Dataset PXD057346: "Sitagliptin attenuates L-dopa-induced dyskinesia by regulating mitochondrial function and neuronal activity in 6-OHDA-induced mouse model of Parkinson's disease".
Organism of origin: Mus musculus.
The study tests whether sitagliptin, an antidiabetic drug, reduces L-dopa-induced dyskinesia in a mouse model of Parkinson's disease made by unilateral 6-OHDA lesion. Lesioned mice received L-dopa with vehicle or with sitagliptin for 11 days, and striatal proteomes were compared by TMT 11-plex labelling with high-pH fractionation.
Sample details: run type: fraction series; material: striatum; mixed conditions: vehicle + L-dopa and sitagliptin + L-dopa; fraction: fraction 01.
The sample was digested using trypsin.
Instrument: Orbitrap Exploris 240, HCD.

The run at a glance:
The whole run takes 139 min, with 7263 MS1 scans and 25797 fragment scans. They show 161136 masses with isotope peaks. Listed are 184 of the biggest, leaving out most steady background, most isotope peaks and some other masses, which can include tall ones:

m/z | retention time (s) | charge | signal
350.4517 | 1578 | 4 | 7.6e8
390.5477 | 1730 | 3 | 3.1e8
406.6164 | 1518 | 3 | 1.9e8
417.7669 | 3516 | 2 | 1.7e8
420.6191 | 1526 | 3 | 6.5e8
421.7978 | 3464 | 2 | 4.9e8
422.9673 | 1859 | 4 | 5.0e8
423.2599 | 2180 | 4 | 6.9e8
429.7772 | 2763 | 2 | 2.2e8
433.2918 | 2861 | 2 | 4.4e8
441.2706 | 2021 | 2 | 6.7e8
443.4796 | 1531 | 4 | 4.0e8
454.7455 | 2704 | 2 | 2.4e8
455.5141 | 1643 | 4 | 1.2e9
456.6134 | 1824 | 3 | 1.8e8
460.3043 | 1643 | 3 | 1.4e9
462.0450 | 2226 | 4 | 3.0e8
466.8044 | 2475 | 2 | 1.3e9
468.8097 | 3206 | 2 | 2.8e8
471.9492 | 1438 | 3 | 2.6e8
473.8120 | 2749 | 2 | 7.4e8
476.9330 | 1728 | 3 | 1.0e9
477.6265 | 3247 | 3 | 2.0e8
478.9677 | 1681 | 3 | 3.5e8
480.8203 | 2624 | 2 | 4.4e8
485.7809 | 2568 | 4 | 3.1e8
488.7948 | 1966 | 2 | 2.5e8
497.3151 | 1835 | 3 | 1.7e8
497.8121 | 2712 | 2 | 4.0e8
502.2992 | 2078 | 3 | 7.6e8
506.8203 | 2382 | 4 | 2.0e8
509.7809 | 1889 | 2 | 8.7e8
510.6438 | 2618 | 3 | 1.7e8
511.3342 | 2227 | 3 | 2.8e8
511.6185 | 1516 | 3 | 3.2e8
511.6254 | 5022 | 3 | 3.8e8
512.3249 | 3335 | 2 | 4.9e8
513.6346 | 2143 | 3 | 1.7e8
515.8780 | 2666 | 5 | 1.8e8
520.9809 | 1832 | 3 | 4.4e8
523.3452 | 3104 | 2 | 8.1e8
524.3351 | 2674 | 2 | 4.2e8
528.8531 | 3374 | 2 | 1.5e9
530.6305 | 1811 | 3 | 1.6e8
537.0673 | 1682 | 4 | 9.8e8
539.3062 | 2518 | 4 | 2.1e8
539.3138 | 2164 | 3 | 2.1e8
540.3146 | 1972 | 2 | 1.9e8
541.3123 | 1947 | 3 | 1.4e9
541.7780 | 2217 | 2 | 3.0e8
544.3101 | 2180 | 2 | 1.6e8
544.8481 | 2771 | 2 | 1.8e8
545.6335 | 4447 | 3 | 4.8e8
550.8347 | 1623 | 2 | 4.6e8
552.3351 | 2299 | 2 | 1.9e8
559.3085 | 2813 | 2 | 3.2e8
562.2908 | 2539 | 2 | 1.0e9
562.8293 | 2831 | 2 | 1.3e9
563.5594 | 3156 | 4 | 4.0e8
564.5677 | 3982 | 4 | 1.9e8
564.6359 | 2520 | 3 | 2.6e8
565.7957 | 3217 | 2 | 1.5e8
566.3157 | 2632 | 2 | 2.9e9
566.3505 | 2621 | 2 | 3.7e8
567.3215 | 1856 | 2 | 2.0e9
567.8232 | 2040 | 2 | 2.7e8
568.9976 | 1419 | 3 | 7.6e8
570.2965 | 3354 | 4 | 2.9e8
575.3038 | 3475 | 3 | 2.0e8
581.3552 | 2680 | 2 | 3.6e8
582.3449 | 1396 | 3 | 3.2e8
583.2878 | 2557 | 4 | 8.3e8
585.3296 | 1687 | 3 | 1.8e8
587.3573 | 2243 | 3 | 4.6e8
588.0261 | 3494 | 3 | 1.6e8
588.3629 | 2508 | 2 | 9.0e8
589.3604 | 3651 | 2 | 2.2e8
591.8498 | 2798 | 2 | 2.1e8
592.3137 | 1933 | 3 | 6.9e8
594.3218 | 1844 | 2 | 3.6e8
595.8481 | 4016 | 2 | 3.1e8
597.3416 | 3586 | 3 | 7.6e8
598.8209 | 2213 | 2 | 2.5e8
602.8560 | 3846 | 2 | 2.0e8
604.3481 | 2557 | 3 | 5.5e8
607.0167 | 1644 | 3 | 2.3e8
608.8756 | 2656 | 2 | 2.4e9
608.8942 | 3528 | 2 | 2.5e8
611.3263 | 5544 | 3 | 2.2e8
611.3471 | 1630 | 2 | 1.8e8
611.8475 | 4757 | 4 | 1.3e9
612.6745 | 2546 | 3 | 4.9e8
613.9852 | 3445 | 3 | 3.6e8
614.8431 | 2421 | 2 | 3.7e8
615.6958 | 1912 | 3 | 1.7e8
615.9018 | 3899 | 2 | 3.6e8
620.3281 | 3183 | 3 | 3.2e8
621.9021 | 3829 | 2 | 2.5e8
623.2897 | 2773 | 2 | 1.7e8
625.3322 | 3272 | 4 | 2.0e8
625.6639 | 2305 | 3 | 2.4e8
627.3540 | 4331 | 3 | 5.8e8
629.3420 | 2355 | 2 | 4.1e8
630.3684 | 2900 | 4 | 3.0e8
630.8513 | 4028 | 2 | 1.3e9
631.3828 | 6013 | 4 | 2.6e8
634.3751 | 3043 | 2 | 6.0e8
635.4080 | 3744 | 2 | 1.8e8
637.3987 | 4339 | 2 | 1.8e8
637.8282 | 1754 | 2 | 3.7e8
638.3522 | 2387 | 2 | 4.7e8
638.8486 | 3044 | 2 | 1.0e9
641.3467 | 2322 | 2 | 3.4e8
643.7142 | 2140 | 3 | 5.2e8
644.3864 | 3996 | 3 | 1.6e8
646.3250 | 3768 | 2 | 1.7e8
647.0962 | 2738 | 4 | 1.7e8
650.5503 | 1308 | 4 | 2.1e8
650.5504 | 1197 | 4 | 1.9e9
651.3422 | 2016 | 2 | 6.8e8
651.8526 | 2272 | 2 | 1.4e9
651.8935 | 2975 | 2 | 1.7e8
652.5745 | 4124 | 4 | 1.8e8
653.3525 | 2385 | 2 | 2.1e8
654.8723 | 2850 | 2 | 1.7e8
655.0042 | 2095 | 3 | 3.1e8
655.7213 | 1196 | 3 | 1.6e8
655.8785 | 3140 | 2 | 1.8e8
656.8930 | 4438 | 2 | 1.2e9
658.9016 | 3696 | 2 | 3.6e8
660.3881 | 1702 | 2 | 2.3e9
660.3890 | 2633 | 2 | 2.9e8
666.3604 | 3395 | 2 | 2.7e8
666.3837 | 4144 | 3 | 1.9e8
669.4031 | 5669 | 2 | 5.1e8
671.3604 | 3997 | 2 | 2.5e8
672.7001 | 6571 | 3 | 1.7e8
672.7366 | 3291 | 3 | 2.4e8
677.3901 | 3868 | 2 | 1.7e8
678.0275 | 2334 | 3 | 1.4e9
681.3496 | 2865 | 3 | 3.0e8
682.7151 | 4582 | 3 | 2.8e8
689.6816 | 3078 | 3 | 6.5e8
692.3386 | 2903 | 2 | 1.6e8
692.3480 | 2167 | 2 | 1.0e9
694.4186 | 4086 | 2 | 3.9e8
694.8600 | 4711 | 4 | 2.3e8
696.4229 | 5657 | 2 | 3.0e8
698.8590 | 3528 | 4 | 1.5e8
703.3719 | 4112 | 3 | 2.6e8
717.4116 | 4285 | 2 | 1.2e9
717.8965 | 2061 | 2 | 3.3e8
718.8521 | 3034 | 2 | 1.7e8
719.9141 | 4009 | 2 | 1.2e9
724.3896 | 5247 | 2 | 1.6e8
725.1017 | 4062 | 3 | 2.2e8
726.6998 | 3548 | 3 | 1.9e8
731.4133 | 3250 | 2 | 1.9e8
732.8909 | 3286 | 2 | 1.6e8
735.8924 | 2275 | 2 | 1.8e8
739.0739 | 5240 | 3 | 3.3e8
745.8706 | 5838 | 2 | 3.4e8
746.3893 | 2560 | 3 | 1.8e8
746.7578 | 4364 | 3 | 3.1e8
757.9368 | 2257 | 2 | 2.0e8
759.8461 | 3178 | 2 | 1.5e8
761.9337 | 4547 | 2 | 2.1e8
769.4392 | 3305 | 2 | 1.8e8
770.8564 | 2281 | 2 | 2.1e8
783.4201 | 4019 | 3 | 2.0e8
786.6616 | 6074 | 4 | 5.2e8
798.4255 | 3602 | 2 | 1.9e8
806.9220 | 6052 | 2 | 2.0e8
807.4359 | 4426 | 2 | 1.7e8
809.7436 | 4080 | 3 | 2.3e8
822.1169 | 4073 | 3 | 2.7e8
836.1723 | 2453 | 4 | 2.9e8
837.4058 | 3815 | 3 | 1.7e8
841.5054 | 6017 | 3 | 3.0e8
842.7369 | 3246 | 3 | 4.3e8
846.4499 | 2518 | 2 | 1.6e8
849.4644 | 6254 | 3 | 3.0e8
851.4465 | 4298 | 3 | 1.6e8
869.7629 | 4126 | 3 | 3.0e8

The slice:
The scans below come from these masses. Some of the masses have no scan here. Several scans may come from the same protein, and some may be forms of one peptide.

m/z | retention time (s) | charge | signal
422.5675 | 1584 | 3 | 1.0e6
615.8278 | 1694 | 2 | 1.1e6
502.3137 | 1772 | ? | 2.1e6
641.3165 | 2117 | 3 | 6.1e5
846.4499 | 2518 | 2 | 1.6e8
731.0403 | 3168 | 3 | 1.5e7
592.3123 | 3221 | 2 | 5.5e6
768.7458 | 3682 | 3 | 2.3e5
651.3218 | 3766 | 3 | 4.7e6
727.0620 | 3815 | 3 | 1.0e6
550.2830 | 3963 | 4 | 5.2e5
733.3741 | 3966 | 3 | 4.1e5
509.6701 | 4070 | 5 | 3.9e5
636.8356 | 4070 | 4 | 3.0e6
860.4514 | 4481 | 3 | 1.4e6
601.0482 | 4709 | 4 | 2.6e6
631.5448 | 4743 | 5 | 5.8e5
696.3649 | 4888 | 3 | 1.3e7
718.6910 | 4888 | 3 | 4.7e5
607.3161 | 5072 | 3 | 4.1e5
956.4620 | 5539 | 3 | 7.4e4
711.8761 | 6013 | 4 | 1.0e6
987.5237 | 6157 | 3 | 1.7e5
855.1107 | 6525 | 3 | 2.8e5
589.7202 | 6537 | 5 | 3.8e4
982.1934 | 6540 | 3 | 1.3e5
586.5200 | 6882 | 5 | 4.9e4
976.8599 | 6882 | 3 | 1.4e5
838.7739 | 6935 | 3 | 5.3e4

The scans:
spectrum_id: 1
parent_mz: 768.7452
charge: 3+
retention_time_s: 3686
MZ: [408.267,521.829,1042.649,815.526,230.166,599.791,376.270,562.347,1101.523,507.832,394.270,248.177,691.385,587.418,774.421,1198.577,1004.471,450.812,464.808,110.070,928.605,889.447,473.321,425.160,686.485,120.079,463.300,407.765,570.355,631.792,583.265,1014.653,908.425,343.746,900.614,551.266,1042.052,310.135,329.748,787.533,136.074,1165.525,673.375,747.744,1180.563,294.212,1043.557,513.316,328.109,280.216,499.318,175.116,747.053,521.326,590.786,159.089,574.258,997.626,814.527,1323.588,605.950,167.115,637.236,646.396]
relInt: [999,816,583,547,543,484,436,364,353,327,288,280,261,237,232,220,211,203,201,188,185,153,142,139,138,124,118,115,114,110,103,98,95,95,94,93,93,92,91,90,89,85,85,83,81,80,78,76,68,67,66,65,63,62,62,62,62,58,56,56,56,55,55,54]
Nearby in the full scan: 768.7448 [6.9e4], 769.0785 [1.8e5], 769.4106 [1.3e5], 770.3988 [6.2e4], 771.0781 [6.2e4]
Candidate: (tmt)-K(tmt)VEINPPDDM(ox)EWK(tmt) (confidence 99%)
Fragment ions:
Imm-W: 159.089
tag ion: 230.166
b1^2: 294.212
PPD internal: 310.135
PDD internal: 328.109
b2^2: 343.746
y1: 376.270
b3^2: 408.267
PPDD internal: 425.160
b4^2: 464.808
b5-NH3^2: 513.316
b5^2: 521.829
y7-CH4SO^2: 551.266
y2: 562.347
b6^2: 570.355
y7-H2O^2: 574.258
y7^2: 583.265
b1: 587.418
y8-CH4SO^2: 599.791
y8^2: 631.792
y3-H2O: 673.375
b2: 686.485
y3: 691.385
y4-CH4SO: 774.421
a3: 787.533
b3: 815.526
y5-CH4SO: 889.447
a4: 900.614
b4: 928.605
y6-CH4SO: 1004.471
a5: 1014.653
b5: 1042.649
y7-CH4SO: 1101.523
y7: 1165.525
y8-CH4SO: 1198.577

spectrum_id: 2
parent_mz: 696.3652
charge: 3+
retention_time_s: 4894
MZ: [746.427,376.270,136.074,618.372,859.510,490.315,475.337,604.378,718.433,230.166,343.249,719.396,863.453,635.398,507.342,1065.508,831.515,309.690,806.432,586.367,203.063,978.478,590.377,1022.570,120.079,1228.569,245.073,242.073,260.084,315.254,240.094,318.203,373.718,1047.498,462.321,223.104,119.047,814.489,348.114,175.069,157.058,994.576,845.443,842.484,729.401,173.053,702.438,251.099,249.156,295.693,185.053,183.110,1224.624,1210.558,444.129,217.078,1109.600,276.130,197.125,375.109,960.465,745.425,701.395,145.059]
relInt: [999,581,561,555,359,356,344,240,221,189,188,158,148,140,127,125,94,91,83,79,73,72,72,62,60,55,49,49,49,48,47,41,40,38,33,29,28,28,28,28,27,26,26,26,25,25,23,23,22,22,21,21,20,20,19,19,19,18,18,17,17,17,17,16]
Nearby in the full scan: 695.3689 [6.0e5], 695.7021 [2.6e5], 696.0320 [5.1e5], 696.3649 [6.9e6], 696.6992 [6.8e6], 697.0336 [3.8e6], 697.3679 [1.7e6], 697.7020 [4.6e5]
Candidate: (tmt)-LFQQIYSDGSDEVK(tmt) (confidence 99%)
Fragment ions:
Imm-F: 120.079
Imm-Y: 136.074
GS internal: 145.059
DG internal: 173.053
SD-CO internal: 175.069
SD-H2O internal: 185.053
SD internal: 203.063
DE-CO internal: 217.078
YS-CO internal: 223.104
tag ion: 230.166
SDG-H2O internal: 242.073
DE internal: 245.073
YS internal: 251.099
SDG internal: 260.084
FQ internal: 276.130
a1: 315.254
b1: 343.249
DGSD internal: 375.109
y1: 376.270
a2: 462.321
y2: 475.337
b2: 490.315
y3-H2O: 586.367
a3: 590.377
y3: 604.378
b3: 618.372
y4-H2O: 701.395
a4: 718.433
y4: 719.396
b4-NH3: 729.401
b4: 746.427
y5: 806.432
a5: 831.515
b5-NH3: 842.484
y6-H2O: 845.443
b5: 859.510
y6: 863.453
y7-H2O: 960.465
y7: 978.478
a6: 994.576
b6: 1022.570
y8-H2O: 1047.498
y8: 1065.508
b7: 1109.600
y9-H2O: 1210.558
b8: 1224.624
y9: 1228.569

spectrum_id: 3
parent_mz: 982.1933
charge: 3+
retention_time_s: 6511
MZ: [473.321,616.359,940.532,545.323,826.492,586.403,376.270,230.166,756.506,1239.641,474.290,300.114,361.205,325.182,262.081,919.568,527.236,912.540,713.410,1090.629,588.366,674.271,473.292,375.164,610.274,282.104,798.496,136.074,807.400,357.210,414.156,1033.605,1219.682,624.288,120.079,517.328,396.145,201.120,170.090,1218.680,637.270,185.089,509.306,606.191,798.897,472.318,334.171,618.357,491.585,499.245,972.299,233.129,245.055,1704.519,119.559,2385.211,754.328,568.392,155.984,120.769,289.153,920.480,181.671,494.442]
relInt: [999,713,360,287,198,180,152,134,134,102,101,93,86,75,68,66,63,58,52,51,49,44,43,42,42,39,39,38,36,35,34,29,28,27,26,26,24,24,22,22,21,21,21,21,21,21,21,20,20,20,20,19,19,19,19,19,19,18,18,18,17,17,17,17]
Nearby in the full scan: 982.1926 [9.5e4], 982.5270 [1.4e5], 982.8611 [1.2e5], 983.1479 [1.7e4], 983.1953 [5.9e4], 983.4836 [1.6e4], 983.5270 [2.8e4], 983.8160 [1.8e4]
Candidate: (tmt)-MLAAPINPSDINM(ox)IQGNYGLLPK(tmt) (confidence 99%)
Fragment ions:
Imm-Y: 136.074
PS internal: 185.089
tag ion: 230.166
NM(ox) internal: 262.081
PSD-H2O internal: 282.104
PSD internal: 300.114
PIN internal: 325.182
YGL internal: 334.171
b1: 361.205
INM(ox) internal: 375.164
y1: 376.270
NPSD internal: 414.156
y2: 473.321
b2: 474.290
a3: 517.328
PSDIN internal: 527.236
b3: 545.323
y3-H2O: 568.392
y3: 586.403
a4: 588.366
b4: 616.359
PINPSD internal: 624.288
PSDINM(ox) internal: 674.271
b5: 713.410
y5: 756.506
a6: 798.496
b6: 826.492
a7: 912.540
y6: 919.568
b7: 940.532
y7: 1033.605
y8: 1090.629
y9: 1218.680
y9+i: 1219.682
b10: 1239.641

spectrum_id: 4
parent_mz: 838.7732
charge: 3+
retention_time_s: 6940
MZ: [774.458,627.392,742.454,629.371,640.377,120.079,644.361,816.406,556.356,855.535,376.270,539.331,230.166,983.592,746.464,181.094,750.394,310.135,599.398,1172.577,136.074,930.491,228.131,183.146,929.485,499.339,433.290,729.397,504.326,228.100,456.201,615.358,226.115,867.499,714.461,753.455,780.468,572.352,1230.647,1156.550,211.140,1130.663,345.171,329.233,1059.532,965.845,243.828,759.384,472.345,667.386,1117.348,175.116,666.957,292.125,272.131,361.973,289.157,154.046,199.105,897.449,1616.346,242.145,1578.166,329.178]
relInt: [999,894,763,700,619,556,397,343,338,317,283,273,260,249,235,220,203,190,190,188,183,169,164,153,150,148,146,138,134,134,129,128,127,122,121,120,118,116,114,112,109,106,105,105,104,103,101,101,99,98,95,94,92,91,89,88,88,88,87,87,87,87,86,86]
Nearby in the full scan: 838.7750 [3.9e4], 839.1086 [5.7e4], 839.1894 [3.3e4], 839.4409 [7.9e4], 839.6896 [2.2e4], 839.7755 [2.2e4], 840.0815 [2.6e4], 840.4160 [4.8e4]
Candidate: (tmt)-VGIGAFPTEQINEIGDLLQ(deam)NR (confidence 95%)
Fragment ions:
Imm-F: 120.079
y1: 175.116
GIG internal: 228.131
tag ion: 230.166
IGA internal: 242.145
y2-NH3: 272.131
y2: 289.157
b1: 329.233
PTEQ internal: 456.201
b3: 499.339
b4: 556.356
a5: 599.398
b5: 627.392
y5: 644.361
a6: 746.464
y6: 759.384
b6: 774.458
y7: 816.406
y8: 929.485
y8+i: 930.491
y10: 1172.577

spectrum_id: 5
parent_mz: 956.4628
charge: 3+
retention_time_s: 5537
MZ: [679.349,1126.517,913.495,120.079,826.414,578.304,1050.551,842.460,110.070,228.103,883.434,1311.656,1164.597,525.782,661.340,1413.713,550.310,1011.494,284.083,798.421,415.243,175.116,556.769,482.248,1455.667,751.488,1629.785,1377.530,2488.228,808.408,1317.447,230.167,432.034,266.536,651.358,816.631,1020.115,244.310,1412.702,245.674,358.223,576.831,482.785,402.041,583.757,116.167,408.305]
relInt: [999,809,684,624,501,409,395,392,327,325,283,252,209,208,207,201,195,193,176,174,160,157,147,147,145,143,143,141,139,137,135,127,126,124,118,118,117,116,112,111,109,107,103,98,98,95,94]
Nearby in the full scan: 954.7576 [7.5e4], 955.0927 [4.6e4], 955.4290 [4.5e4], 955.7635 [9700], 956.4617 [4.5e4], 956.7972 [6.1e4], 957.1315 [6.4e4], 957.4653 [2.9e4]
Candidate: (tmt)-GAGYTFGQDISETFNHAN(-nh3)GLTLVSR (confidence 65%)
Fragment ions:
Imm-H: 110.070
Imm-F: 120.079
y1: 175.116
tag ion: 230.167
b2: 358.223
b3: 415.243
y10^2: 525.782
a4: 550.310
b4: 578.304
a5: 651.358
b5-H2O: 661.340
b5: 679.349
a6: 798.421
b6-H2O: 808.408
b6: 826.414
y8: 842.460
b7: 883.434
y9: 913.495
b8: 1011.494
y10: 1050.551
b9: 1126.517
y11: 1164.597
y12: 1311.656
y13: 1412.702
b12: 1455.667

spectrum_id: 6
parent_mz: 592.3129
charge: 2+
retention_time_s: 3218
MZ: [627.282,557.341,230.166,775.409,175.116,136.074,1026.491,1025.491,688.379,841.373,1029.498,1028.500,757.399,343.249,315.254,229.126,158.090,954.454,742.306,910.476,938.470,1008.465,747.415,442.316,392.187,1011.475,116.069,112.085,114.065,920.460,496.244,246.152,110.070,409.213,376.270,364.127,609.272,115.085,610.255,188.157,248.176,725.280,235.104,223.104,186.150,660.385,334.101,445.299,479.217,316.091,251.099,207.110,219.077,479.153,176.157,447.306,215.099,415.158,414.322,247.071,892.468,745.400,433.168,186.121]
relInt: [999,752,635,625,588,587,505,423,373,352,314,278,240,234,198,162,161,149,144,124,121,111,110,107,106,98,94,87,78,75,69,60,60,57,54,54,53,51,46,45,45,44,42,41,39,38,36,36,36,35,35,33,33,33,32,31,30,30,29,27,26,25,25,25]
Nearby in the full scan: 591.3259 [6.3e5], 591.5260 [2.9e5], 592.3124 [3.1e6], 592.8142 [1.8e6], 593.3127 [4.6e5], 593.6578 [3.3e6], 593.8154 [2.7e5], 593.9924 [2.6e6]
Candidate: (tmt)-IVDMSYAR (confidence 99%)
Fragment ions:
Imm-R-NH3: 112.085
Imm-Y: 136.074
y1-NH3: 158.090
y1: 175.116
YA-CO internal: 207.110
VD internal: 215.099
MS internal: 219.077
SY-CO internal: 223.104
y2-NH3: 229.126
tag ion: 230.166
YA internal: 235.104
y2: 246.152
DM internal: 247.071
SY internal: 251.099
a1: 315.254
DMS-H2O internal: 316.091
DMS internal: 334.101
b1: 343.249
y3-NH3: 392.187
y3: 409.213
a2: 414.322
VDMS internal: 433.168
b2: 442.316
y4-NH3: 479.217
y4: 496.244
b3: 557.341
y5-H2O: 609.272
y5-NH3: 610.255
y5: 627.282
a4: 660.385
b4: 688.379
y6-NH3: 725.280
y6: 742.306
a5: 747.415
b5-H2O: 757.399
b5: 775.409
y7: 841.373
a6: 910.476
b6-H2O: 920.460
b6: 938.470

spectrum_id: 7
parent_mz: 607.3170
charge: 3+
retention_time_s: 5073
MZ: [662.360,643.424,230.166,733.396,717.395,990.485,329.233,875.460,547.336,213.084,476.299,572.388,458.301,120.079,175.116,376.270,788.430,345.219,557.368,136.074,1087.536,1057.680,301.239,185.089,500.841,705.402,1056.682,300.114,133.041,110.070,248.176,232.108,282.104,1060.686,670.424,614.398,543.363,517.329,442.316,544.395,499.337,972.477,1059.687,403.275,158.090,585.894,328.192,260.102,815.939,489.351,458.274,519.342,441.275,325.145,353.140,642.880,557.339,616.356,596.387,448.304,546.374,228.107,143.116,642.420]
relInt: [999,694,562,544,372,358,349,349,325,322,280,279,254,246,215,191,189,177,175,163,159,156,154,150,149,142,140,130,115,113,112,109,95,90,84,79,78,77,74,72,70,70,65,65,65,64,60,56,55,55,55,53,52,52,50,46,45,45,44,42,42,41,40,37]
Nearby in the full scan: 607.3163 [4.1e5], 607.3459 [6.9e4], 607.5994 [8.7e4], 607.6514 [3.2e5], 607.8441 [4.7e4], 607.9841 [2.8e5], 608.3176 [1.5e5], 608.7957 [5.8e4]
Candidate: (tmt)-VFAN(deam)APDSAC(cam)VIGLR (confidence 99%)
Fragment ions:
Imm-F: 120.079
Imm-C(cam): 133.041
y1-NH3: 158.090
y1: 175.116
PD-CO internal: 185.089
PD internal: 213.084
tag ion: 230.166
C(cam)V-CO internal: 232.108
C(cam)V internal: 260.102
PDS-H2O internal: 282.104
PDS internal: 300.114
a1: 301.239
y3-NH3: 328.192
b1: 329.233
y3: 345.219
y4-NH3: 441.275
a2: 448.304
y4: 458.301
b2: 476.299
a3: 519.342
b3: 547.336
y5: 557.368
b4: 662.360
a5: 705.402
y6: 717.395
b5: 733.396
y7: 788.430
y8: 875.460
y9-H2O: 972.477
y9: 990.485
y10: 1087.536

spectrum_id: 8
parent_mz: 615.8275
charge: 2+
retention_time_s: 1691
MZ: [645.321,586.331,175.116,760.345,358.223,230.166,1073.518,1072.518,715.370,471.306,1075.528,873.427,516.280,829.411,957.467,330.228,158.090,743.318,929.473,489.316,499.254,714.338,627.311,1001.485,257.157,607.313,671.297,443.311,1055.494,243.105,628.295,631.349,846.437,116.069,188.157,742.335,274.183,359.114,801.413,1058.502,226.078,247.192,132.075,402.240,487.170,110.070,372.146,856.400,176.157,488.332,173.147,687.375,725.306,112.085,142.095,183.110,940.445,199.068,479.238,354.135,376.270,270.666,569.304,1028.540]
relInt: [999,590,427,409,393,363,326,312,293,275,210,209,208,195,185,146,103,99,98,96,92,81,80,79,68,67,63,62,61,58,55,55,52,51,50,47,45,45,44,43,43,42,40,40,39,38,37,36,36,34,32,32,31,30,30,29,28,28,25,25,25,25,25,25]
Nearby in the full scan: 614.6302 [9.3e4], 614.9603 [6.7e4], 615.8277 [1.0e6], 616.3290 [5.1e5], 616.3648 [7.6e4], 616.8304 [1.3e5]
Candidate: (tmt)-QLN(deam)ENQVR (confidence 99%)
Fragment ions:
Imm-R-NH3: 112.085
y1-NH3: 158.090
y1: 175.116
tag ion: 230.166
NQ internal: 243.105
y2-NH3: 257.157
y2: 274.183
a1: 330.228
ENQ-H2O internal: 354.135
b1: 358.223
N(deam)EN internal: 359.114
ENQ internal: 372.146
y3: 402.240
a2: 443.311
b2: 471.306
N(deam)ENQ internal: 487.170
y4-NH3: 499.254
y4: 516.280
b3-NH3: 569.304
b3: 586.331
parent-NH3^2: 607.313
y5-H2O: 627.311
y5-NH3: 628.295
y5: 645.321
a4: 687.375
b4: 715.370
y6-H2O: 742.335
y6-NH3: 743.318
y6: 760.345
a5: 801.413
b5: 829.411
y7-NH3: 856.400
y7: 873.427
a6: 929.473
b6-NH3: 940.445
b6: 957.467

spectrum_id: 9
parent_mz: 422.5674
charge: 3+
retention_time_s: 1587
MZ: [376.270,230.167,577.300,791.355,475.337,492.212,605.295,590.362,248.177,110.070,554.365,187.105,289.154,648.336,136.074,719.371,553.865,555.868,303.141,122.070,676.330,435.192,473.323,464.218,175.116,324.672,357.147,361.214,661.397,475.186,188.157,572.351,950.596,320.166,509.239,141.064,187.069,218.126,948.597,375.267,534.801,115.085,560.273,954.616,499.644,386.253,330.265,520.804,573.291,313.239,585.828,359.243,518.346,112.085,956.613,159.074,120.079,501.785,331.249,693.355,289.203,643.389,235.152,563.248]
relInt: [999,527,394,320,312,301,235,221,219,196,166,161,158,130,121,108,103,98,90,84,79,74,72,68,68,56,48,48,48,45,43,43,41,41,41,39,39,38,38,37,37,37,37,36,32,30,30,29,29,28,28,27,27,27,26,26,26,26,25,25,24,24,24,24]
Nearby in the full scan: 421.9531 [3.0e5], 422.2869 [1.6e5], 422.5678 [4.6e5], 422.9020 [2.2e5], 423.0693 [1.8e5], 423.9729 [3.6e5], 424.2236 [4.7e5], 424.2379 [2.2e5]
Candidate: YRDGIADVK(tmt) (confidence 99%)
Fragment ions:
Imm-R-NH3: 112.085
Imm-Y: 136.074
AD-CO internal: 159.074
AD internal: 187.069
tag ion: 230.167
b2-NH3: 303.141
b2: 320.166
y1-NH3: 359.243
y1: 376.270
b3: 435.192
a4: 464.218
b4-NH3: 475.186
y2: 475.337
b4: 492.212
y3-H2O: 572.351
a5: 577.300
y3: 590.362
b5: 605.295
y4-H2O: 643.389
a6: 648.336
y4: 661.397
b6: 676.330
b7: 791.355

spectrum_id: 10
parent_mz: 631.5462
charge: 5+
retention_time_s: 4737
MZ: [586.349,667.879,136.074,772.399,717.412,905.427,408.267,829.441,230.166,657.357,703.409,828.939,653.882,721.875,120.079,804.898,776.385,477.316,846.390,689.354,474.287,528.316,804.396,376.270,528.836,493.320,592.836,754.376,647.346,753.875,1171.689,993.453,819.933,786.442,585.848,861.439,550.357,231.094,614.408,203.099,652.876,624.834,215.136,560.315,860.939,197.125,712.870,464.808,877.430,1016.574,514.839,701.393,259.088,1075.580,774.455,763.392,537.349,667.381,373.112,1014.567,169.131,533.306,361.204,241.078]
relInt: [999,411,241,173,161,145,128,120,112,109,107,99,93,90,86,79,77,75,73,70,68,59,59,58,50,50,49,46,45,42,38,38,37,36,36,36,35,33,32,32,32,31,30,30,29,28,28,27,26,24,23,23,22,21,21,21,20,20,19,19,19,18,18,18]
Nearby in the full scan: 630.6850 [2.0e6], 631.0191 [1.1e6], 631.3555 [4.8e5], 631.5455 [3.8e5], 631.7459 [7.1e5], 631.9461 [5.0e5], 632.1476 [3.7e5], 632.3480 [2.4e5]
Candidate: (tmt)-LK(tmt)DLGADYVLTEEELRM(ox)PETK(tmt) (confidence 99%)
Fragment ions:
Imm-Y: 136.074
LT-H2O internal: 197.125
TE-CO internal: 203.099
LT internal: 215.136
tag ion: 230.166
TE internal: 231.094
EE-H2O internal: 241.078
EE internal: 259.088
y1: 376.270
b3^2: 408.267
b4^2: 464.808
y2: 477.316
b5^2: 493.320
y7-CH4SO^2: 528.316
b6^2: 528.836
y7^2: 560.315
b7^2: 586.349
y8-CH4SO^2: 592.836
y8^2: 624.834
y9-CH4SO^2: 657.357
b8^2: 667.879
y9^2: 689.354
y4: 703.409
b9^2: 717.412
y10-CH4SO^2: 721.875
y10^2: 753.875
y10^2+i: 754.376
y11-CH4SO^2: 772.399
y5-CH4SO: 786.442
y11^2: 804.396
y11^2+i: 804.898
y12-CH4SO^2: 828.939
y12-CH4SO^2+i: 829.441
y12^2: 860.939
y12^2+i: 861.439
b7: 1171.689

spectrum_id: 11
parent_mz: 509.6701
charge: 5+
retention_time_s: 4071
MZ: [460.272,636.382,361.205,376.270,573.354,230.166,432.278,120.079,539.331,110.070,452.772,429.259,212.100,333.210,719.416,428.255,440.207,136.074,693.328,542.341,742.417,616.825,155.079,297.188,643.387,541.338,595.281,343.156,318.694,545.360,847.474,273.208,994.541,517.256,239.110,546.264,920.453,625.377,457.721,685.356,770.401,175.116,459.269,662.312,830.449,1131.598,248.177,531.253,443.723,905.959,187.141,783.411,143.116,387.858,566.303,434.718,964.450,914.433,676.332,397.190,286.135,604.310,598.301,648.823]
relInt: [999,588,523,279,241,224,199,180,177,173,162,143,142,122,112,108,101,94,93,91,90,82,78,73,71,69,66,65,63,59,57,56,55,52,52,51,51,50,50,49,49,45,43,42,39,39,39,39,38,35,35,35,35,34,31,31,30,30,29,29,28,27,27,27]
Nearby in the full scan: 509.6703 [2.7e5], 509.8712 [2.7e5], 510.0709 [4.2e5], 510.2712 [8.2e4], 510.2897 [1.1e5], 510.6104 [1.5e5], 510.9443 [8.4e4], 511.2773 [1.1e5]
Candidate: (tmt)-MVIPGGIDVHTHFQM(ox)PYK(tmt) (confidence 90%)
Fragment ions:
Imm-H: 110.070
Imm-F: 120.079
Imm-Y: 136.074
PG internal: 155.079
PGG internal: 212.100
tag ion: 230.166
HT internal: 239.110
GID internal: 286.135
y3^2: 318.694
a1: 333.210
GGID internal: 343.156
b1: 361.205
y1: 376.270
a2: 432.278
PGGID internal: 440.207
b2: 460.272
y2: 539.331
a3: 545.360
y7-CH4SO^2: 566.303
b3: 573.354
y7^2: 598.301
y8-CH4SO^2: 616.825
y3: 636.382
y8^2: 648.823
y4-CH4SO: 719.416
y4: 783.411
y5-CH4SO: 847.474
b8-H2O: 994.541
y7-CH4SO: 1131.598

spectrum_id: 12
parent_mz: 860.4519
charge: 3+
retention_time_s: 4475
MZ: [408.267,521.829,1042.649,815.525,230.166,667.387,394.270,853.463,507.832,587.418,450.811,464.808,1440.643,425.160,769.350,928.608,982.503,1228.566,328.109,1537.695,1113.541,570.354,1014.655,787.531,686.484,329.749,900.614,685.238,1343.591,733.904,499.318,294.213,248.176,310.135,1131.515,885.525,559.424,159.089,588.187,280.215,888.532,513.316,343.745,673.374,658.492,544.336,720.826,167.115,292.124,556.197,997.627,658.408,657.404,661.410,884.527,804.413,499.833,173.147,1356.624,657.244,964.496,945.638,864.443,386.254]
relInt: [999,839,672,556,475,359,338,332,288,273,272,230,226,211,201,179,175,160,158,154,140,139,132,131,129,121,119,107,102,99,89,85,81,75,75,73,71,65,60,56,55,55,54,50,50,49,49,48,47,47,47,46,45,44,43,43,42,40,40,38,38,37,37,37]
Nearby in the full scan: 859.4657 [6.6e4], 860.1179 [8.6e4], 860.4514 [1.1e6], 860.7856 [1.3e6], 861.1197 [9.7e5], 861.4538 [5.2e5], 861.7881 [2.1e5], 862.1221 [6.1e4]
Against scan 1, the neutral mass is about 275.12 Da heavier. Shared peaks include scan 1's b2^2, b3, b3^2, b4, b4^2, b5, b5^2 and b6^2. Shifted by that mass, divided by the ion's charge: that scan's y7 to 1440.643 (y9 here), y7^2 to 720.826 (y9^2 here), y8^2 to 769.350 (y10^2 here).
Candidate: (tmt)-K(tmt)VEINPPDDMEWK(tmt)QY (confidence 99%)
Fragment ions:
Imm-W: 159.089
tag ion: 230.166
y2-H2O: 292.124
b1^2: 294.213
y2: 310.135
PDD internal: 328.109
b2^2: 343.745
b3^2: 408.267
PPDD internal: 425.160
b4^2: 464.808
b5-NH3^2: 513.316
b5^2: 521.829
WK(tmt) internal: 544.336
PPDDM internal: 556.197
a1: 559.424
b6^2: 570.354
b1: 587.418
PDDME internal: 588.187
a2: 658.492
y3: 667.387
EWK(tmt) internal: 673.374
PPDDME internal: 685.238
b2: 686.484
y9^2: 720.826
b9^2: 733.904
y10^2: 769.350
a3: 787.531
MEWK(tmt) internal: 804.413
b3: 815.525
y4: 853.463
a4: 900.614
b4: 928.608
y5-H2O: 964.496
y5: 982.503
a5: 1014.655
b5: 1042.649
y6: 1113.541
y7: 1228.566
y8: 1343.591
y9: 1440.643
y10: 1537.695

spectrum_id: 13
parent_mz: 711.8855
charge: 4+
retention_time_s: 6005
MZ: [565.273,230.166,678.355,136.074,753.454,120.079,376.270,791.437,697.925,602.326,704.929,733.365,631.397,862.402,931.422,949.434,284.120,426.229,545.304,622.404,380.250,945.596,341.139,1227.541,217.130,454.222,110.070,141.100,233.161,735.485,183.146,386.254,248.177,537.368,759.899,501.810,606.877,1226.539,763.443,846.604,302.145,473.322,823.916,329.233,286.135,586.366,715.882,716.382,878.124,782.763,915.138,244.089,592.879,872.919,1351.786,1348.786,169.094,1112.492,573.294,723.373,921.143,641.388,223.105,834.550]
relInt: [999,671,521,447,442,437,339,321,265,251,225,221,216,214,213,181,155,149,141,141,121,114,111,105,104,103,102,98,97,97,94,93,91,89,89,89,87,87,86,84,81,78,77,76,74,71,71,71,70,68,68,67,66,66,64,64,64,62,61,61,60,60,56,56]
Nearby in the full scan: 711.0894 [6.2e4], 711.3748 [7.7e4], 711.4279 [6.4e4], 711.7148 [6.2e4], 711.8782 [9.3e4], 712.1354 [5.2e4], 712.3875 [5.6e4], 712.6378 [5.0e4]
Candidate: (tmt)-SLDGMESYNLPFGMNIIK(tmt)K(tmt) (confidence 99%)
Fragment ions:
Imm-F: 120.079
Imm-Y: 136.074
tag ion: 230.166
LDG internal: 286.135
PFG internal: 302.145
y1: 376.270
y5^2: 537.368
b3: 545.304
b4: 602.326
y7^2: 631.397
y8^2: 704.929
b5: 733.365
y9^2: 753.454
y3: 846.604
b6: 862.402
b7-H2O: 931.422
b7: 949.434
b8: 1112.492
b9: 1226.539
b9+i: 1227.541

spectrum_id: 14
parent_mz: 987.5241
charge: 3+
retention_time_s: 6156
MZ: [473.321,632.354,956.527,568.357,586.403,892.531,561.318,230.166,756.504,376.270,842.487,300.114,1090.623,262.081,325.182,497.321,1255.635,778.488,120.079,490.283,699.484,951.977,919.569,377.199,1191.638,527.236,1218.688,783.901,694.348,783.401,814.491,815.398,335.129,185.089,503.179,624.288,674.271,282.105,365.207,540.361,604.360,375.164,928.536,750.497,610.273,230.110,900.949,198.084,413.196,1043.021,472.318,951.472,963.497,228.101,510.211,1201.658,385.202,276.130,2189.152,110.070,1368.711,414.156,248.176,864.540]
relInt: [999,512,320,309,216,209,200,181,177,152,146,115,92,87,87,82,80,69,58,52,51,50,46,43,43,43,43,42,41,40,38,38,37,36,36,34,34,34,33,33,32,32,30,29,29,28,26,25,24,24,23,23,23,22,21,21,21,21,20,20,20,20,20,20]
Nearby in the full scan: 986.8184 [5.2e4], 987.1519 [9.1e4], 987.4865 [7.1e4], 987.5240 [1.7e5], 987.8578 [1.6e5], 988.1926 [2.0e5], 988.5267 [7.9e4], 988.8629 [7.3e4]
Against scan 3, the neutral mass is about 15.99 Da heavier. Shared peaks include that scan's y1, y2, y3, y5, y6, y8 and y9. Shifted by that mass: that scan's b1 to 377.199, b2 to 490.283, b3 to 561.318, b4 to 632.354, b6 to 842.487.
Candidate: (tmt)-M(ox)LAAPINPSDINM(ox)IQGNYGLLPK(tmt) (confidence 99%)
Fragment ions:
PS internal: 185.089
tag ion: 230.166
NM(ox) internal: 262.081
PSD-H2O internal: 282.105
PSD internal: 300.114
PIN internal: 325.182
GNY internal: 335.129
INM(ox) internal: 375.164
y1: 376.270
b1: 377.199
PSDI internal: 413.196
NPSD internal: 414.156
y2: 473.321
b2: 490.283
b3-CH4SO: 497.321
PSDIN internal: 527.236
b3: 561.318
b4-CH4SO: 568.357
y3: 586.403
a4: 604.360
PINPSD internal: 624.288
b4: 632.354
PSDINM(ox) internal: 674.271
y4: 699.484
y5: 756.504
b6-CH4SO: 778.488
a6: 814.491
b6: 842.487
b7-CH4SO: 892.531
y6: 919.569
a7: 928.536
b7: 956.527
y8: 1090.623
b10-CH4SO: 1191.638
y9-NH3: 1201.658
y9: 1218.688
b10: 1255.635
b11: 1368.711

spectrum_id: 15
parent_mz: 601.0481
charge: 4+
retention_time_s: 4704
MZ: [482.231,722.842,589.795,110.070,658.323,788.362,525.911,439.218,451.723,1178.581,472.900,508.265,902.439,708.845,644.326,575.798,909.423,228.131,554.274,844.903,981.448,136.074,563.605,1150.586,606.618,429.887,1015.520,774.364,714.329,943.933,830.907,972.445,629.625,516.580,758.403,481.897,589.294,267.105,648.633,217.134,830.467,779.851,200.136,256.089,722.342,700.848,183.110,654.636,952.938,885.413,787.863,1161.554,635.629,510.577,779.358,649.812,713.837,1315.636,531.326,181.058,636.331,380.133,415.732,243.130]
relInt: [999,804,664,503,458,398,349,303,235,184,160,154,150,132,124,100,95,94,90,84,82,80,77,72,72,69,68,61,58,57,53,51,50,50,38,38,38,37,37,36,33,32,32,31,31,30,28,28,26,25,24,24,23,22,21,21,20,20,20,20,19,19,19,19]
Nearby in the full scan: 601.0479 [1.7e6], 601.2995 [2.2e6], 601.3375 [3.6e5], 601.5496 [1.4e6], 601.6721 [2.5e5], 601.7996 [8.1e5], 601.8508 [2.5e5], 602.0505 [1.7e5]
Candidate: unidentified

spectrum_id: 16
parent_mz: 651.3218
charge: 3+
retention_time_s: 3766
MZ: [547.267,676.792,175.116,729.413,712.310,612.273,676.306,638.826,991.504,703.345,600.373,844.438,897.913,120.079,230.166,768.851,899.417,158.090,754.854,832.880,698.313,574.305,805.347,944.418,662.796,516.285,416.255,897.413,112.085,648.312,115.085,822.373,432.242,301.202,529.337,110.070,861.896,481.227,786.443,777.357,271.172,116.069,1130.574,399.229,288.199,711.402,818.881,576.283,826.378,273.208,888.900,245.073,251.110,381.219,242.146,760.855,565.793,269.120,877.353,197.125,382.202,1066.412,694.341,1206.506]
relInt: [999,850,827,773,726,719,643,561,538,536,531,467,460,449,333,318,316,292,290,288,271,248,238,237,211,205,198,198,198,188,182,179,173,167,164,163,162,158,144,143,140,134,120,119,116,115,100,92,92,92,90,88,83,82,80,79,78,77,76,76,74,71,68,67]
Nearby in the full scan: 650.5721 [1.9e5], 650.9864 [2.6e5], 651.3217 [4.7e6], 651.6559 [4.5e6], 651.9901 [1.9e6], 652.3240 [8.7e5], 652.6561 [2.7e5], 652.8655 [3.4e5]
Candidate: (tmt)-AMDEERFDEAIQLR (confidence 99%)
Fragment ions:
Imm-R-NH3: 112.085
Imm-F: 120.079
y1-NH3: 158.090
y1: 175.116
tag ion: 230.166
IQ internal: 242.146
DE internal: 245.073
y2-NH3: 271.172
a1: 273.208
y2: 288.199
b1: 301.202
y3-NH3: 399.229
y3: 416.255
b2: 432.242
b6^2: 481.227
y4: 529.337
b3: 547.267
y9-NH3^2: 565.793
y9^2: 574.305
y5: 600.373
b8^2: 612.273
y10^2: 638.826
a4: 648.312
b4: 676.306
b9^2: 676.792
y11-H2O^2: 694.341
y11^2: 703.345
y6-H2O: 711.402
b10^2: 712.310
y6: 729.413
y12^2: 760.855
b11^2: 768.851
a5: 777.357
b5: 805.347
y13^2: 826.378
b12^2: 832.880
y7: 844.438
b6-NH3: 944.418
y8: 991.504
y9-NH3: 1130.574
b8-NH3: 1206.506

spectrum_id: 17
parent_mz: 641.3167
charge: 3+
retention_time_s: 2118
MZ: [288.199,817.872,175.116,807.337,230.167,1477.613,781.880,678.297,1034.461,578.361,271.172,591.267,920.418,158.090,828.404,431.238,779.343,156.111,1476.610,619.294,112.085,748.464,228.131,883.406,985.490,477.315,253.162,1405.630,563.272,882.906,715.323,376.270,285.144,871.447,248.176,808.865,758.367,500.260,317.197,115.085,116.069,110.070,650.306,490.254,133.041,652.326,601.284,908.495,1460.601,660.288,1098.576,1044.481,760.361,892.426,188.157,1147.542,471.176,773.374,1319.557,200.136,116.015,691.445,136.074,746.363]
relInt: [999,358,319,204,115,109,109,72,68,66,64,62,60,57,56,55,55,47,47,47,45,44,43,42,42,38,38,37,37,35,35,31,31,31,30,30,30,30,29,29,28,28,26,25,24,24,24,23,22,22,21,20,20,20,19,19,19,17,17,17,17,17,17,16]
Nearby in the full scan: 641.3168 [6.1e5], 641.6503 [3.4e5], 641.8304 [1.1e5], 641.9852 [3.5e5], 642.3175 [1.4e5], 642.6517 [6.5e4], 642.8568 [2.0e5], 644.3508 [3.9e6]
Candidate: (tmt)-SNC(cam)SELNLRESDIR (confidence 99%)
Fragment ions:
Imm-R-NH3: 112.085
Imm-C(cam): 133.041
y1-NH3: 158.090
y1: 175.116
LN-CO internal: 200.136
LN internal: 228.131
tag ion: 230.167
y2-NH3: 271.172
y2: 288.199
b1: 317.197
b2: 431.238
y4: 490.254
a3: 563.272
b3: 591.267
y5-H2O: 601.284
y5: 619.294
a4: 650.306
b9^2: 652.326
b4-H2O: 660.288
b4: 678.297
y6-NH3: 758.367
b11^2: 760.361
a5: 779.343
b5: 807.337
b12-H2O^2: 808.865
b12^2: 817.872
y7-NH3: 871.447
a6: 892.426
b6: 920.418
y8-NH3: 985.490
b7: 1034.461
y9-NH3: 1098.576
b8: 1147.542

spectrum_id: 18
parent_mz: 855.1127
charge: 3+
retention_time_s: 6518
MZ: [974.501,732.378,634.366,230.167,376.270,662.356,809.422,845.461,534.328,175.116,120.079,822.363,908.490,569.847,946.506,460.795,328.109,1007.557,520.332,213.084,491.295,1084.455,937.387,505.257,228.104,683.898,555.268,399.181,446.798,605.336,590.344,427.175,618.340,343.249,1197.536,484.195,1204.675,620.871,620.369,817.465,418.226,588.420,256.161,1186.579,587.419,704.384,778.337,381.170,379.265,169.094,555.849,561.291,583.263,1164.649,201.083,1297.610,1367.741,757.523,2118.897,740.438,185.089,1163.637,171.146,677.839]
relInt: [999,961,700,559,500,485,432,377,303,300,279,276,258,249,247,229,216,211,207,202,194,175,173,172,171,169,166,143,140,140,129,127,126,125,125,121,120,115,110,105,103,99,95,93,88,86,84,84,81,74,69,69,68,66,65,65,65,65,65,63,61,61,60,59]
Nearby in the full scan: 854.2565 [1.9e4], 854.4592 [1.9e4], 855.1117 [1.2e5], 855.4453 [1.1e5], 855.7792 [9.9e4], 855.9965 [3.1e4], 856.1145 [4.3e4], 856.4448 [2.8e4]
Candidate: (tmt)-K(tmt)LGYFAEVLFDTC(cam)GITDR (confidence 99%)
Fragment ions:
Imm-F: 120.079
y1: 175.116
tag ion: 230.167
b3^2: 379.265
b4^2: 460.795
b5^2: 534.328
y5: 561.291
b6^2: 569.847
b1: 587.419
b7^2: 634.366
b8^2: 683.898
b9^2: 740.438
b3: 757.523
y7: 822.363
y8: 937.387
y9: 1084.455
y10: 1197.536
Looks chimeric with: (tmt)-GMSLNLEPDNVGVVVFGNDK(tmt) (3+, m/z 854.79): y1 376.270, b2 418.226, y2 491.295, b3 505.257, y3 605.336, b4 618.340, y4 662.356, b5 732.378, y5 809.422, b6 845.461, y6 908.490, b7 974.501, y7 1007.557, y9 1163.637, b9 1186.579

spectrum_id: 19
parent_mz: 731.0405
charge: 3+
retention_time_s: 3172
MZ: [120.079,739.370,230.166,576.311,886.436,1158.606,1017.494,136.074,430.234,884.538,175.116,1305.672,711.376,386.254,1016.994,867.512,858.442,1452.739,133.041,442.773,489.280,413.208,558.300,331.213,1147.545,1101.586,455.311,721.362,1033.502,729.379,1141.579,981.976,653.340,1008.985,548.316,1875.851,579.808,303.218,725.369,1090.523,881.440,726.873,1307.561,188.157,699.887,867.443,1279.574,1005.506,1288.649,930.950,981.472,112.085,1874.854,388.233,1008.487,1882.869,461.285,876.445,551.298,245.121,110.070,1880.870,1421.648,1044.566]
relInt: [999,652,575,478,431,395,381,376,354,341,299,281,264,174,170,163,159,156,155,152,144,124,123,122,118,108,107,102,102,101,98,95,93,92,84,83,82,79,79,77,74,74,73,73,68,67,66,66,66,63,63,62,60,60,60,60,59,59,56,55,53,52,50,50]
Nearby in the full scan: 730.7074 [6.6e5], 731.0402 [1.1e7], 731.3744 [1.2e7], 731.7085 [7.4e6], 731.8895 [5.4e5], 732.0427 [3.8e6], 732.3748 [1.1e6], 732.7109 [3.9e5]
Candidate: (tmt)-TGTSYFFGGC(cam)PK(tmt)PASR (confidence 99%)
Fragment ions:
Imm-R-NH3: 112.085
Imm-F: 120.079
Imm-C(cam): 133.041
Imm-Y: 136.074
y1: 175.116
tag ion: 230.166
y2-NH3: 245.121
a1: 303.218
b1: 331.213
b2: 388.233
y4-NH3: 413.208
y4: 430.234
y6^2: 442.773
PK(tmt) internal: 455.311
a3: 461.285
b3: 489.280
a4: 548.316
y8^2: 551.298
b4-H2O: 558.300
b4: 576.311
y9^2: 579.808
y10^2: 653.340
a5: 711.376
b5-H2O: 721.362
parent-NH3^3: 725.369
y11^2: 726.873
b5: 739.370
a6: 858.442
y6-NH3: 867.512
b12^2: 881.440
y6: 884.538
b6: 886.436
y15^2: 930.950
a7: 1005.506
b7: 1033.502
y7: 1044.566
b8: 1090.523
y8: 1101.586
y9-NH3: 1141.579
b9: 1147.545
y9: 1158.606
a10: 1279.574
y10-NH3: 1288.649
y10: 1305.672
b10: 1307.561
y11: 1452.739

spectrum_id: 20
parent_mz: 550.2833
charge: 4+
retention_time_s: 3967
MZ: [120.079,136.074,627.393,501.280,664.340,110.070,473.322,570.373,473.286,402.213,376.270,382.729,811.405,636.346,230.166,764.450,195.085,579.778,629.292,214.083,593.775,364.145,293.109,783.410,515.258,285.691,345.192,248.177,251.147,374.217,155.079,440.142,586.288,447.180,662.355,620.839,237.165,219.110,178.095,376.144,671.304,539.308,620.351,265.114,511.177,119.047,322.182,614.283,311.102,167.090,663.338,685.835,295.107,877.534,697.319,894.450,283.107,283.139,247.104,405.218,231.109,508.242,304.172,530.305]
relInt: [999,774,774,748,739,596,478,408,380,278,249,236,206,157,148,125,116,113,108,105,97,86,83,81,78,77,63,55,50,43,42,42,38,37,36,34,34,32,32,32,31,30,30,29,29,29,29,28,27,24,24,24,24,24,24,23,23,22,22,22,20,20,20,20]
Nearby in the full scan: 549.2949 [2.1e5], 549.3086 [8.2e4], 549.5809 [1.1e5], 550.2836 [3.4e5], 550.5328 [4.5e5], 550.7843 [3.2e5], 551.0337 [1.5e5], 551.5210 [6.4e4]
Candidate: (tmt)-DGVYFM(ox)YEALHGPPK(tmt) (confidence 99%)
Fragment ions:
Imm-H: 110.070
Imm-F: 120.079
Imm-Y: 136.074
GP internal: 155.079
HG-CO internal: 167.090
HG internal: 195.085
tag ion: 230.166
y2^2: 237.165
LH internal: 251.147
YE-CO internal: 265.114
M(ox)Y-CO internal: 283.107
y3^2: 285.691
YE internal: 293.109
FM(ox) internal: 295.107
M(ox)Y internal: 311.102
ALH internal: 322.182
b1: 345.192
YEA internal: 364.145
a2: 374.217
y1: 376.270
y5^2: 382.729
b2: 402.213
LHGP internal: 405.218
M(ox)YE internal: 440.142
a3: 473.286
y2: 473.322
b3: 501.280
M(ox)YEA internal: 511.177
y8-H2O^2: 530.305
y8^2: 539.308
y3: 570.373
y9^2: 620.839
y4: 627.393
a4: 636.346
b4: 664.340
y5: 764.450
a5: 783.410
b5: 811.405
y6: 877.534

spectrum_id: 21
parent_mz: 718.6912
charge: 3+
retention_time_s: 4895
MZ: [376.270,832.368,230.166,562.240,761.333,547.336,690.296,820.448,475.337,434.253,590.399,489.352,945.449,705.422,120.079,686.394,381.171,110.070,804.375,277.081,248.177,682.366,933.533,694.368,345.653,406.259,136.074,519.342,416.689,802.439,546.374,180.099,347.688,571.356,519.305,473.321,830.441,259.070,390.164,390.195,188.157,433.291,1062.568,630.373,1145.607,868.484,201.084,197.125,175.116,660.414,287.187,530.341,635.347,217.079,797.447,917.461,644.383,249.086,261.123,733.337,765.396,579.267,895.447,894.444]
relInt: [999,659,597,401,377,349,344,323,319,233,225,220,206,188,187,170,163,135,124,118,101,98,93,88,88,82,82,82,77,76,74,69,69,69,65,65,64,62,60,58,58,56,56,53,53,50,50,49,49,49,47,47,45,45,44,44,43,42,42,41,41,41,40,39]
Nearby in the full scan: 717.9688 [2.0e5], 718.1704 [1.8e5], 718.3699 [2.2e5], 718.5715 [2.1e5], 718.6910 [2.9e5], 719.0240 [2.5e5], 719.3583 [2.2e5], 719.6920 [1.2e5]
Candidate: (tmt)-C(cam)GN(deam)QAAIM(ox)ELDDTLK(tmt) (confidence 98%)
Fragment ions:
DT internal: 217.079
tag ion: 230.166
M(ox)E-CO internal: 249.086
M(ox)E-H2O internal: 259.070
IM(ox) internal: 261.123
M(ox)E internal: 277.081
y3-NH3^2: 287.187
y1: 376.270
IM(ox)E internal: 390.164
b1: 390.195
y2: 489.352
b3: 562.240
y3: 590.399
b4: 690.296
y4: 705.422
a5: 733.337
b5: 761.333
y5-H2O: 802.439
a6: 804.375
y5: 820.448
b6: 832.368
a7: 917.461
y6: 933.533
b7: 945.449
y7: 1062.568
y8-CH4SO: 1145.607

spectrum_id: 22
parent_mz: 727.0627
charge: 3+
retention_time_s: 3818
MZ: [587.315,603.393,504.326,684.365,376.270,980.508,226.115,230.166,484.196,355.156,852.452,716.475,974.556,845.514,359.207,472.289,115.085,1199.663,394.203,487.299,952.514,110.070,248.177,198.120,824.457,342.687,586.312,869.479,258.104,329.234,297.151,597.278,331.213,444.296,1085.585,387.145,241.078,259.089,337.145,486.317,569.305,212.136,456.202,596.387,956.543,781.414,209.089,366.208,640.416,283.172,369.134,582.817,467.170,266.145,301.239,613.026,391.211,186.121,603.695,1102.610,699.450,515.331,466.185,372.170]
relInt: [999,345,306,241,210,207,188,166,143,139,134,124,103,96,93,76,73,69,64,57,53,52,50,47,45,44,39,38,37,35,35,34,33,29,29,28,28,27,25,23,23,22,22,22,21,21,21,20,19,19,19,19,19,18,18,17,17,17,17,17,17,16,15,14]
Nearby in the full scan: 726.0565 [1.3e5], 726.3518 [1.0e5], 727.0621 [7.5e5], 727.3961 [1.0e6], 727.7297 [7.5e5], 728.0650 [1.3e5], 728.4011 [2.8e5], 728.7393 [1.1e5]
Candidate: (tmt)-EIDPPAQPQEEIVQK(tmt) (confidence 99%)
Fragment ions:
QP-CO internal: 198.120
QP internal: 226.115
tag ion: 230.166
EE-H2O internal: 241.078
QE internal: 258.104
EE internal: 259.089
PPA internal: 266.145
PAQ internal: 297.151
a1: 331.213
PQE-H2O internal: 337.145
PQE internal: 355.156
b1: 359.207
QEE-H2O internal: 369.134
EEI internal: 372.170
y1: 376.270
QEE internal: 387.145
PPAQ internal: 394.203
a2: 444.296
b2: 472.289
PQEE internal: 484.196
y2-H2O: 486.317
y2-NH3: 487.299
y2: 504.326
b3-H2O: 569.305
b3: 587.315
PQEEI internal: 597.278
y3: 603.393
b4: 684.365
y4-NH3: 699.450
y4: 716.475
b5: 781.414
a6: 824.457
y5: 845.514
b6: 852.452
a7: 952.514
y6-H2O: 956.543
y6: 974.556
b7: 980.508
y7-NH3: 1085.585
y7: 1102.610
y8: 1199.663

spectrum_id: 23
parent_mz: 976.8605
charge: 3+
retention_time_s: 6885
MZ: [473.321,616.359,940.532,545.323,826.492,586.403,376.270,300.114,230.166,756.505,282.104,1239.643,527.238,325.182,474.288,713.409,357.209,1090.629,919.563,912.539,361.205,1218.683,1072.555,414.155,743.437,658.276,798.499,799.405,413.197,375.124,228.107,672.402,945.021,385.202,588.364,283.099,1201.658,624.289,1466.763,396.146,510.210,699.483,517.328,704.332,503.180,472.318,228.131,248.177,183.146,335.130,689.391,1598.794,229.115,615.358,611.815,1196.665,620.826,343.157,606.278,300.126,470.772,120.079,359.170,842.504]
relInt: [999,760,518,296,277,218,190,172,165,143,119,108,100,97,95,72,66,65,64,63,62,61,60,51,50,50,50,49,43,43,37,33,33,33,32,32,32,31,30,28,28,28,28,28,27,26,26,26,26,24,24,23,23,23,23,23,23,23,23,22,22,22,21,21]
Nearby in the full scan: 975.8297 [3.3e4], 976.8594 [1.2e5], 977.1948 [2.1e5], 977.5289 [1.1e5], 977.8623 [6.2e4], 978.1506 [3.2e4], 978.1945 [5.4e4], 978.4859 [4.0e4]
Against scan 3, this peptide measures about 16.00 Da lighter. Recurring here: scan 3's b10, y1, y2, y3, y5, y6, y8 and y9.
Candidate: (tmt)-MLAAPINPSDINMIQGNYGLLPK(tmt) (confidence 99%)
Fragment ions:
IN internal: 228.131
DI internal: 229.115
tag ion: 230.166
PSD-H2O internal: 282.104
PSD internal: 300.114
QGN internal: 300.126
PIN internal: 325.182
GNY internal: 335.130
DIN internal: 343.157
INM internal: 359.170
b1: 361.205
y1: 376.270
PSDI internal: 413.197
NPSD internal: 414.155
y2: 473.321
b2: 474.288
a3: 517.328
PSDIN internal: 527.238
b3: 545.323
y3: 586.403
a4: 588.364
b4: 616.359
PINPSD internal: 624.289
PSDINM internal: 658.276
y4: 699.483
b5: 713.409
y5: 756.505
a6: 798.499
b6: 826.492
a7: 912.539
y6: 919.563
b7: 940.532
y8: 1090.629
y9-NH3: 1201.658
y9: 1218.683
b10: 1239.643
b12: 1466.763

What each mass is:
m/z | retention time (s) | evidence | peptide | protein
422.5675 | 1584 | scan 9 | YRDGIADVK(tmt) | Sugt1
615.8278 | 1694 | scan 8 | (tmt)-QLN(deam)ENQVR | Ppp2cb
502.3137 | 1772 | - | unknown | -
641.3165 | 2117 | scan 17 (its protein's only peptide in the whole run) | (tmt)-SNC(cam)SELNLRESDIR | Tmeff1 (rests on one peptide)
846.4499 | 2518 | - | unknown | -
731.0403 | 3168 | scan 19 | (tmt)-TGTSYFFGGC(cam)PK(tmt)PASR | Cntnap1
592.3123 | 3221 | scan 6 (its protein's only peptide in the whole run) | (tmt)-IVDMSYAR | Ptgr3 (rests on one peptide)
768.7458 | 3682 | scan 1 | (tmt)-K(tmt)VEINPPDDM(ox)EWK(tmt) | Sugt1
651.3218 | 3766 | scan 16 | (tmt)-AMDEERFDEAIQLR | Pfkl
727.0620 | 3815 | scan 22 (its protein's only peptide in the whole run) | (tmt)-EIDPPAQPQEEIVQK(tmt) | Ecm1 (rests on one peptide)
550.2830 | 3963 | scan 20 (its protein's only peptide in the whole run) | (tmt)-DGVYFM(ox)YEALHGPPK(tmt) | Adss1 (rests on one peptide)
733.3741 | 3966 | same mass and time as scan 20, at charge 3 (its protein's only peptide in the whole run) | (tmt)-DGVYFM(ox)YEALHGPPK(tmt) | Adss1 (rests on one peptide)
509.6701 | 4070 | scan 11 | (tmt)-MVIPGGIDVHTHFQM(ox)PYK(tmt) | Dpysl3
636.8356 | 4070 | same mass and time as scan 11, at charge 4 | (tmt)-MVIPGGIDVHTHFQM(ox)PYK(tmt) | Dpysl3
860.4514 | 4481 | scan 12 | (tmt)-K(tmt)VEINPPDDMEWK(tmt)QY | Sugt1
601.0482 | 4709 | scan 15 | unknown | -
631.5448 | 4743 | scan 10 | (tmt)-LK(tmt)DLGADYVLTEEELRM(ox)PETK(tmt) | Mecr
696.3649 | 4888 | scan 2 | (tmt)-LFQQIYSDGSDEVK(tmt) | Sugt1
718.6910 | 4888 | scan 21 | (tmt)-C(cam)GN(deam)QAAIM(ox)ELDDTLK(tmt) | Ppp2cb (or a close relative)
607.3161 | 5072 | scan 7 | (tmt)-VFAN(deam)APDSAC(cam)VIGLR | Pfkl
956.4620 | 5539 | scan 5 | (tmt)-GAGYTFGQDISETFNHAN(-nh3)GLTLVSR (uncertain) | Ppp2cb (or a close relative), if the peptide is right
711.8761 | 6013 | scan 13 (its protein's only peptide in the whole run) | (tmt)-SLDGMESYNLPFGMNIIK(tmt)K(tmt) | Slc23a2 (rests on one peptide)
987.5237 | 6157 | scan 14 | (tmt)-M(ox)LAAPINPSDINM(ox)IQGNYGLLPK(tmt) | Mecr
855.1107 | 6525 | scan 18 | (tmt)-K(tmt)LGYFAEVLFDTC(cam)GITDR | Cntnap1
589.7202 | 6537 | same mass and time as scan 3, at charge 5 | (tmt)-MLAAPINPSDINM(ox)IQGNYGLLPK(tmt) | Mecr
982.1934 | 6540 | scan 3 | (tmt)-MLAAPINPSDINM(ox)IQGNYGLLPK(tmt) | Mecr
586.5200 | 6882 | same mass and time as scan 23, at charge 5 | (tmt)-MLAAPINPSDINMIQGNYGLLPK(tmt) | Mecr
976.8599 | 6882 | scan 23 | (tmt)-MLAAPINPSDINMIQGNYGLLPK(tmt) | Mecr
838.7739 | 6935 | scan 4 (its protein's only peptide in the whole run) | (tmt)-VGIGAFPTEQINEIGDLLQ(deam)NR | Adss1 (rests on one peptide)

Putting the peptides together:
- Scans 1, 2, 9 and 12: 4 peptides of Protein SGT1 homolog (Sugt1, Q9CX34). These scans cover residues 61-69, 283-296 and 322-336 of its 336 residues.
- Scans 3, 10, 14 and 23: 2 peptides of Enoyl-[acyl-carrier-protein] reductase, mitochondrial (Mecr, Q9DCS3). These scans cover residues 77-99 and 228-248 of its 373 residues.
- Scans 4 and 20: 2 peptides of Adenylosuccinate synthetase isozyme 1 (Adss1, P28650). These scans cover residues 234-248 and 305-325 of its 457 residues.
- Scans 7 and 16: 2 peptides of ATP-dependent 6-phosphofructokinase, liver type (Pfkl, P12382). These scans cover residues 361-374 and 699-713 of its 780 residues.
- Scans 8 and 21: 2 peptides of Serine/threonine-protein phosphatase 2A catalytic subunit beta isoform (Ppp2cb, P62715). These scans cover residues 22-29 and 269-283 of its 309 residues. 1 of the peptides could also come from a close relative. Scan 5 may belong here too.
- Scans 18 and 19: 2 peptides of Contactin-associated protein 1 (Cntnap1, O54991). These scans cover residues 479-494 and 527-544 of its 1385 residues.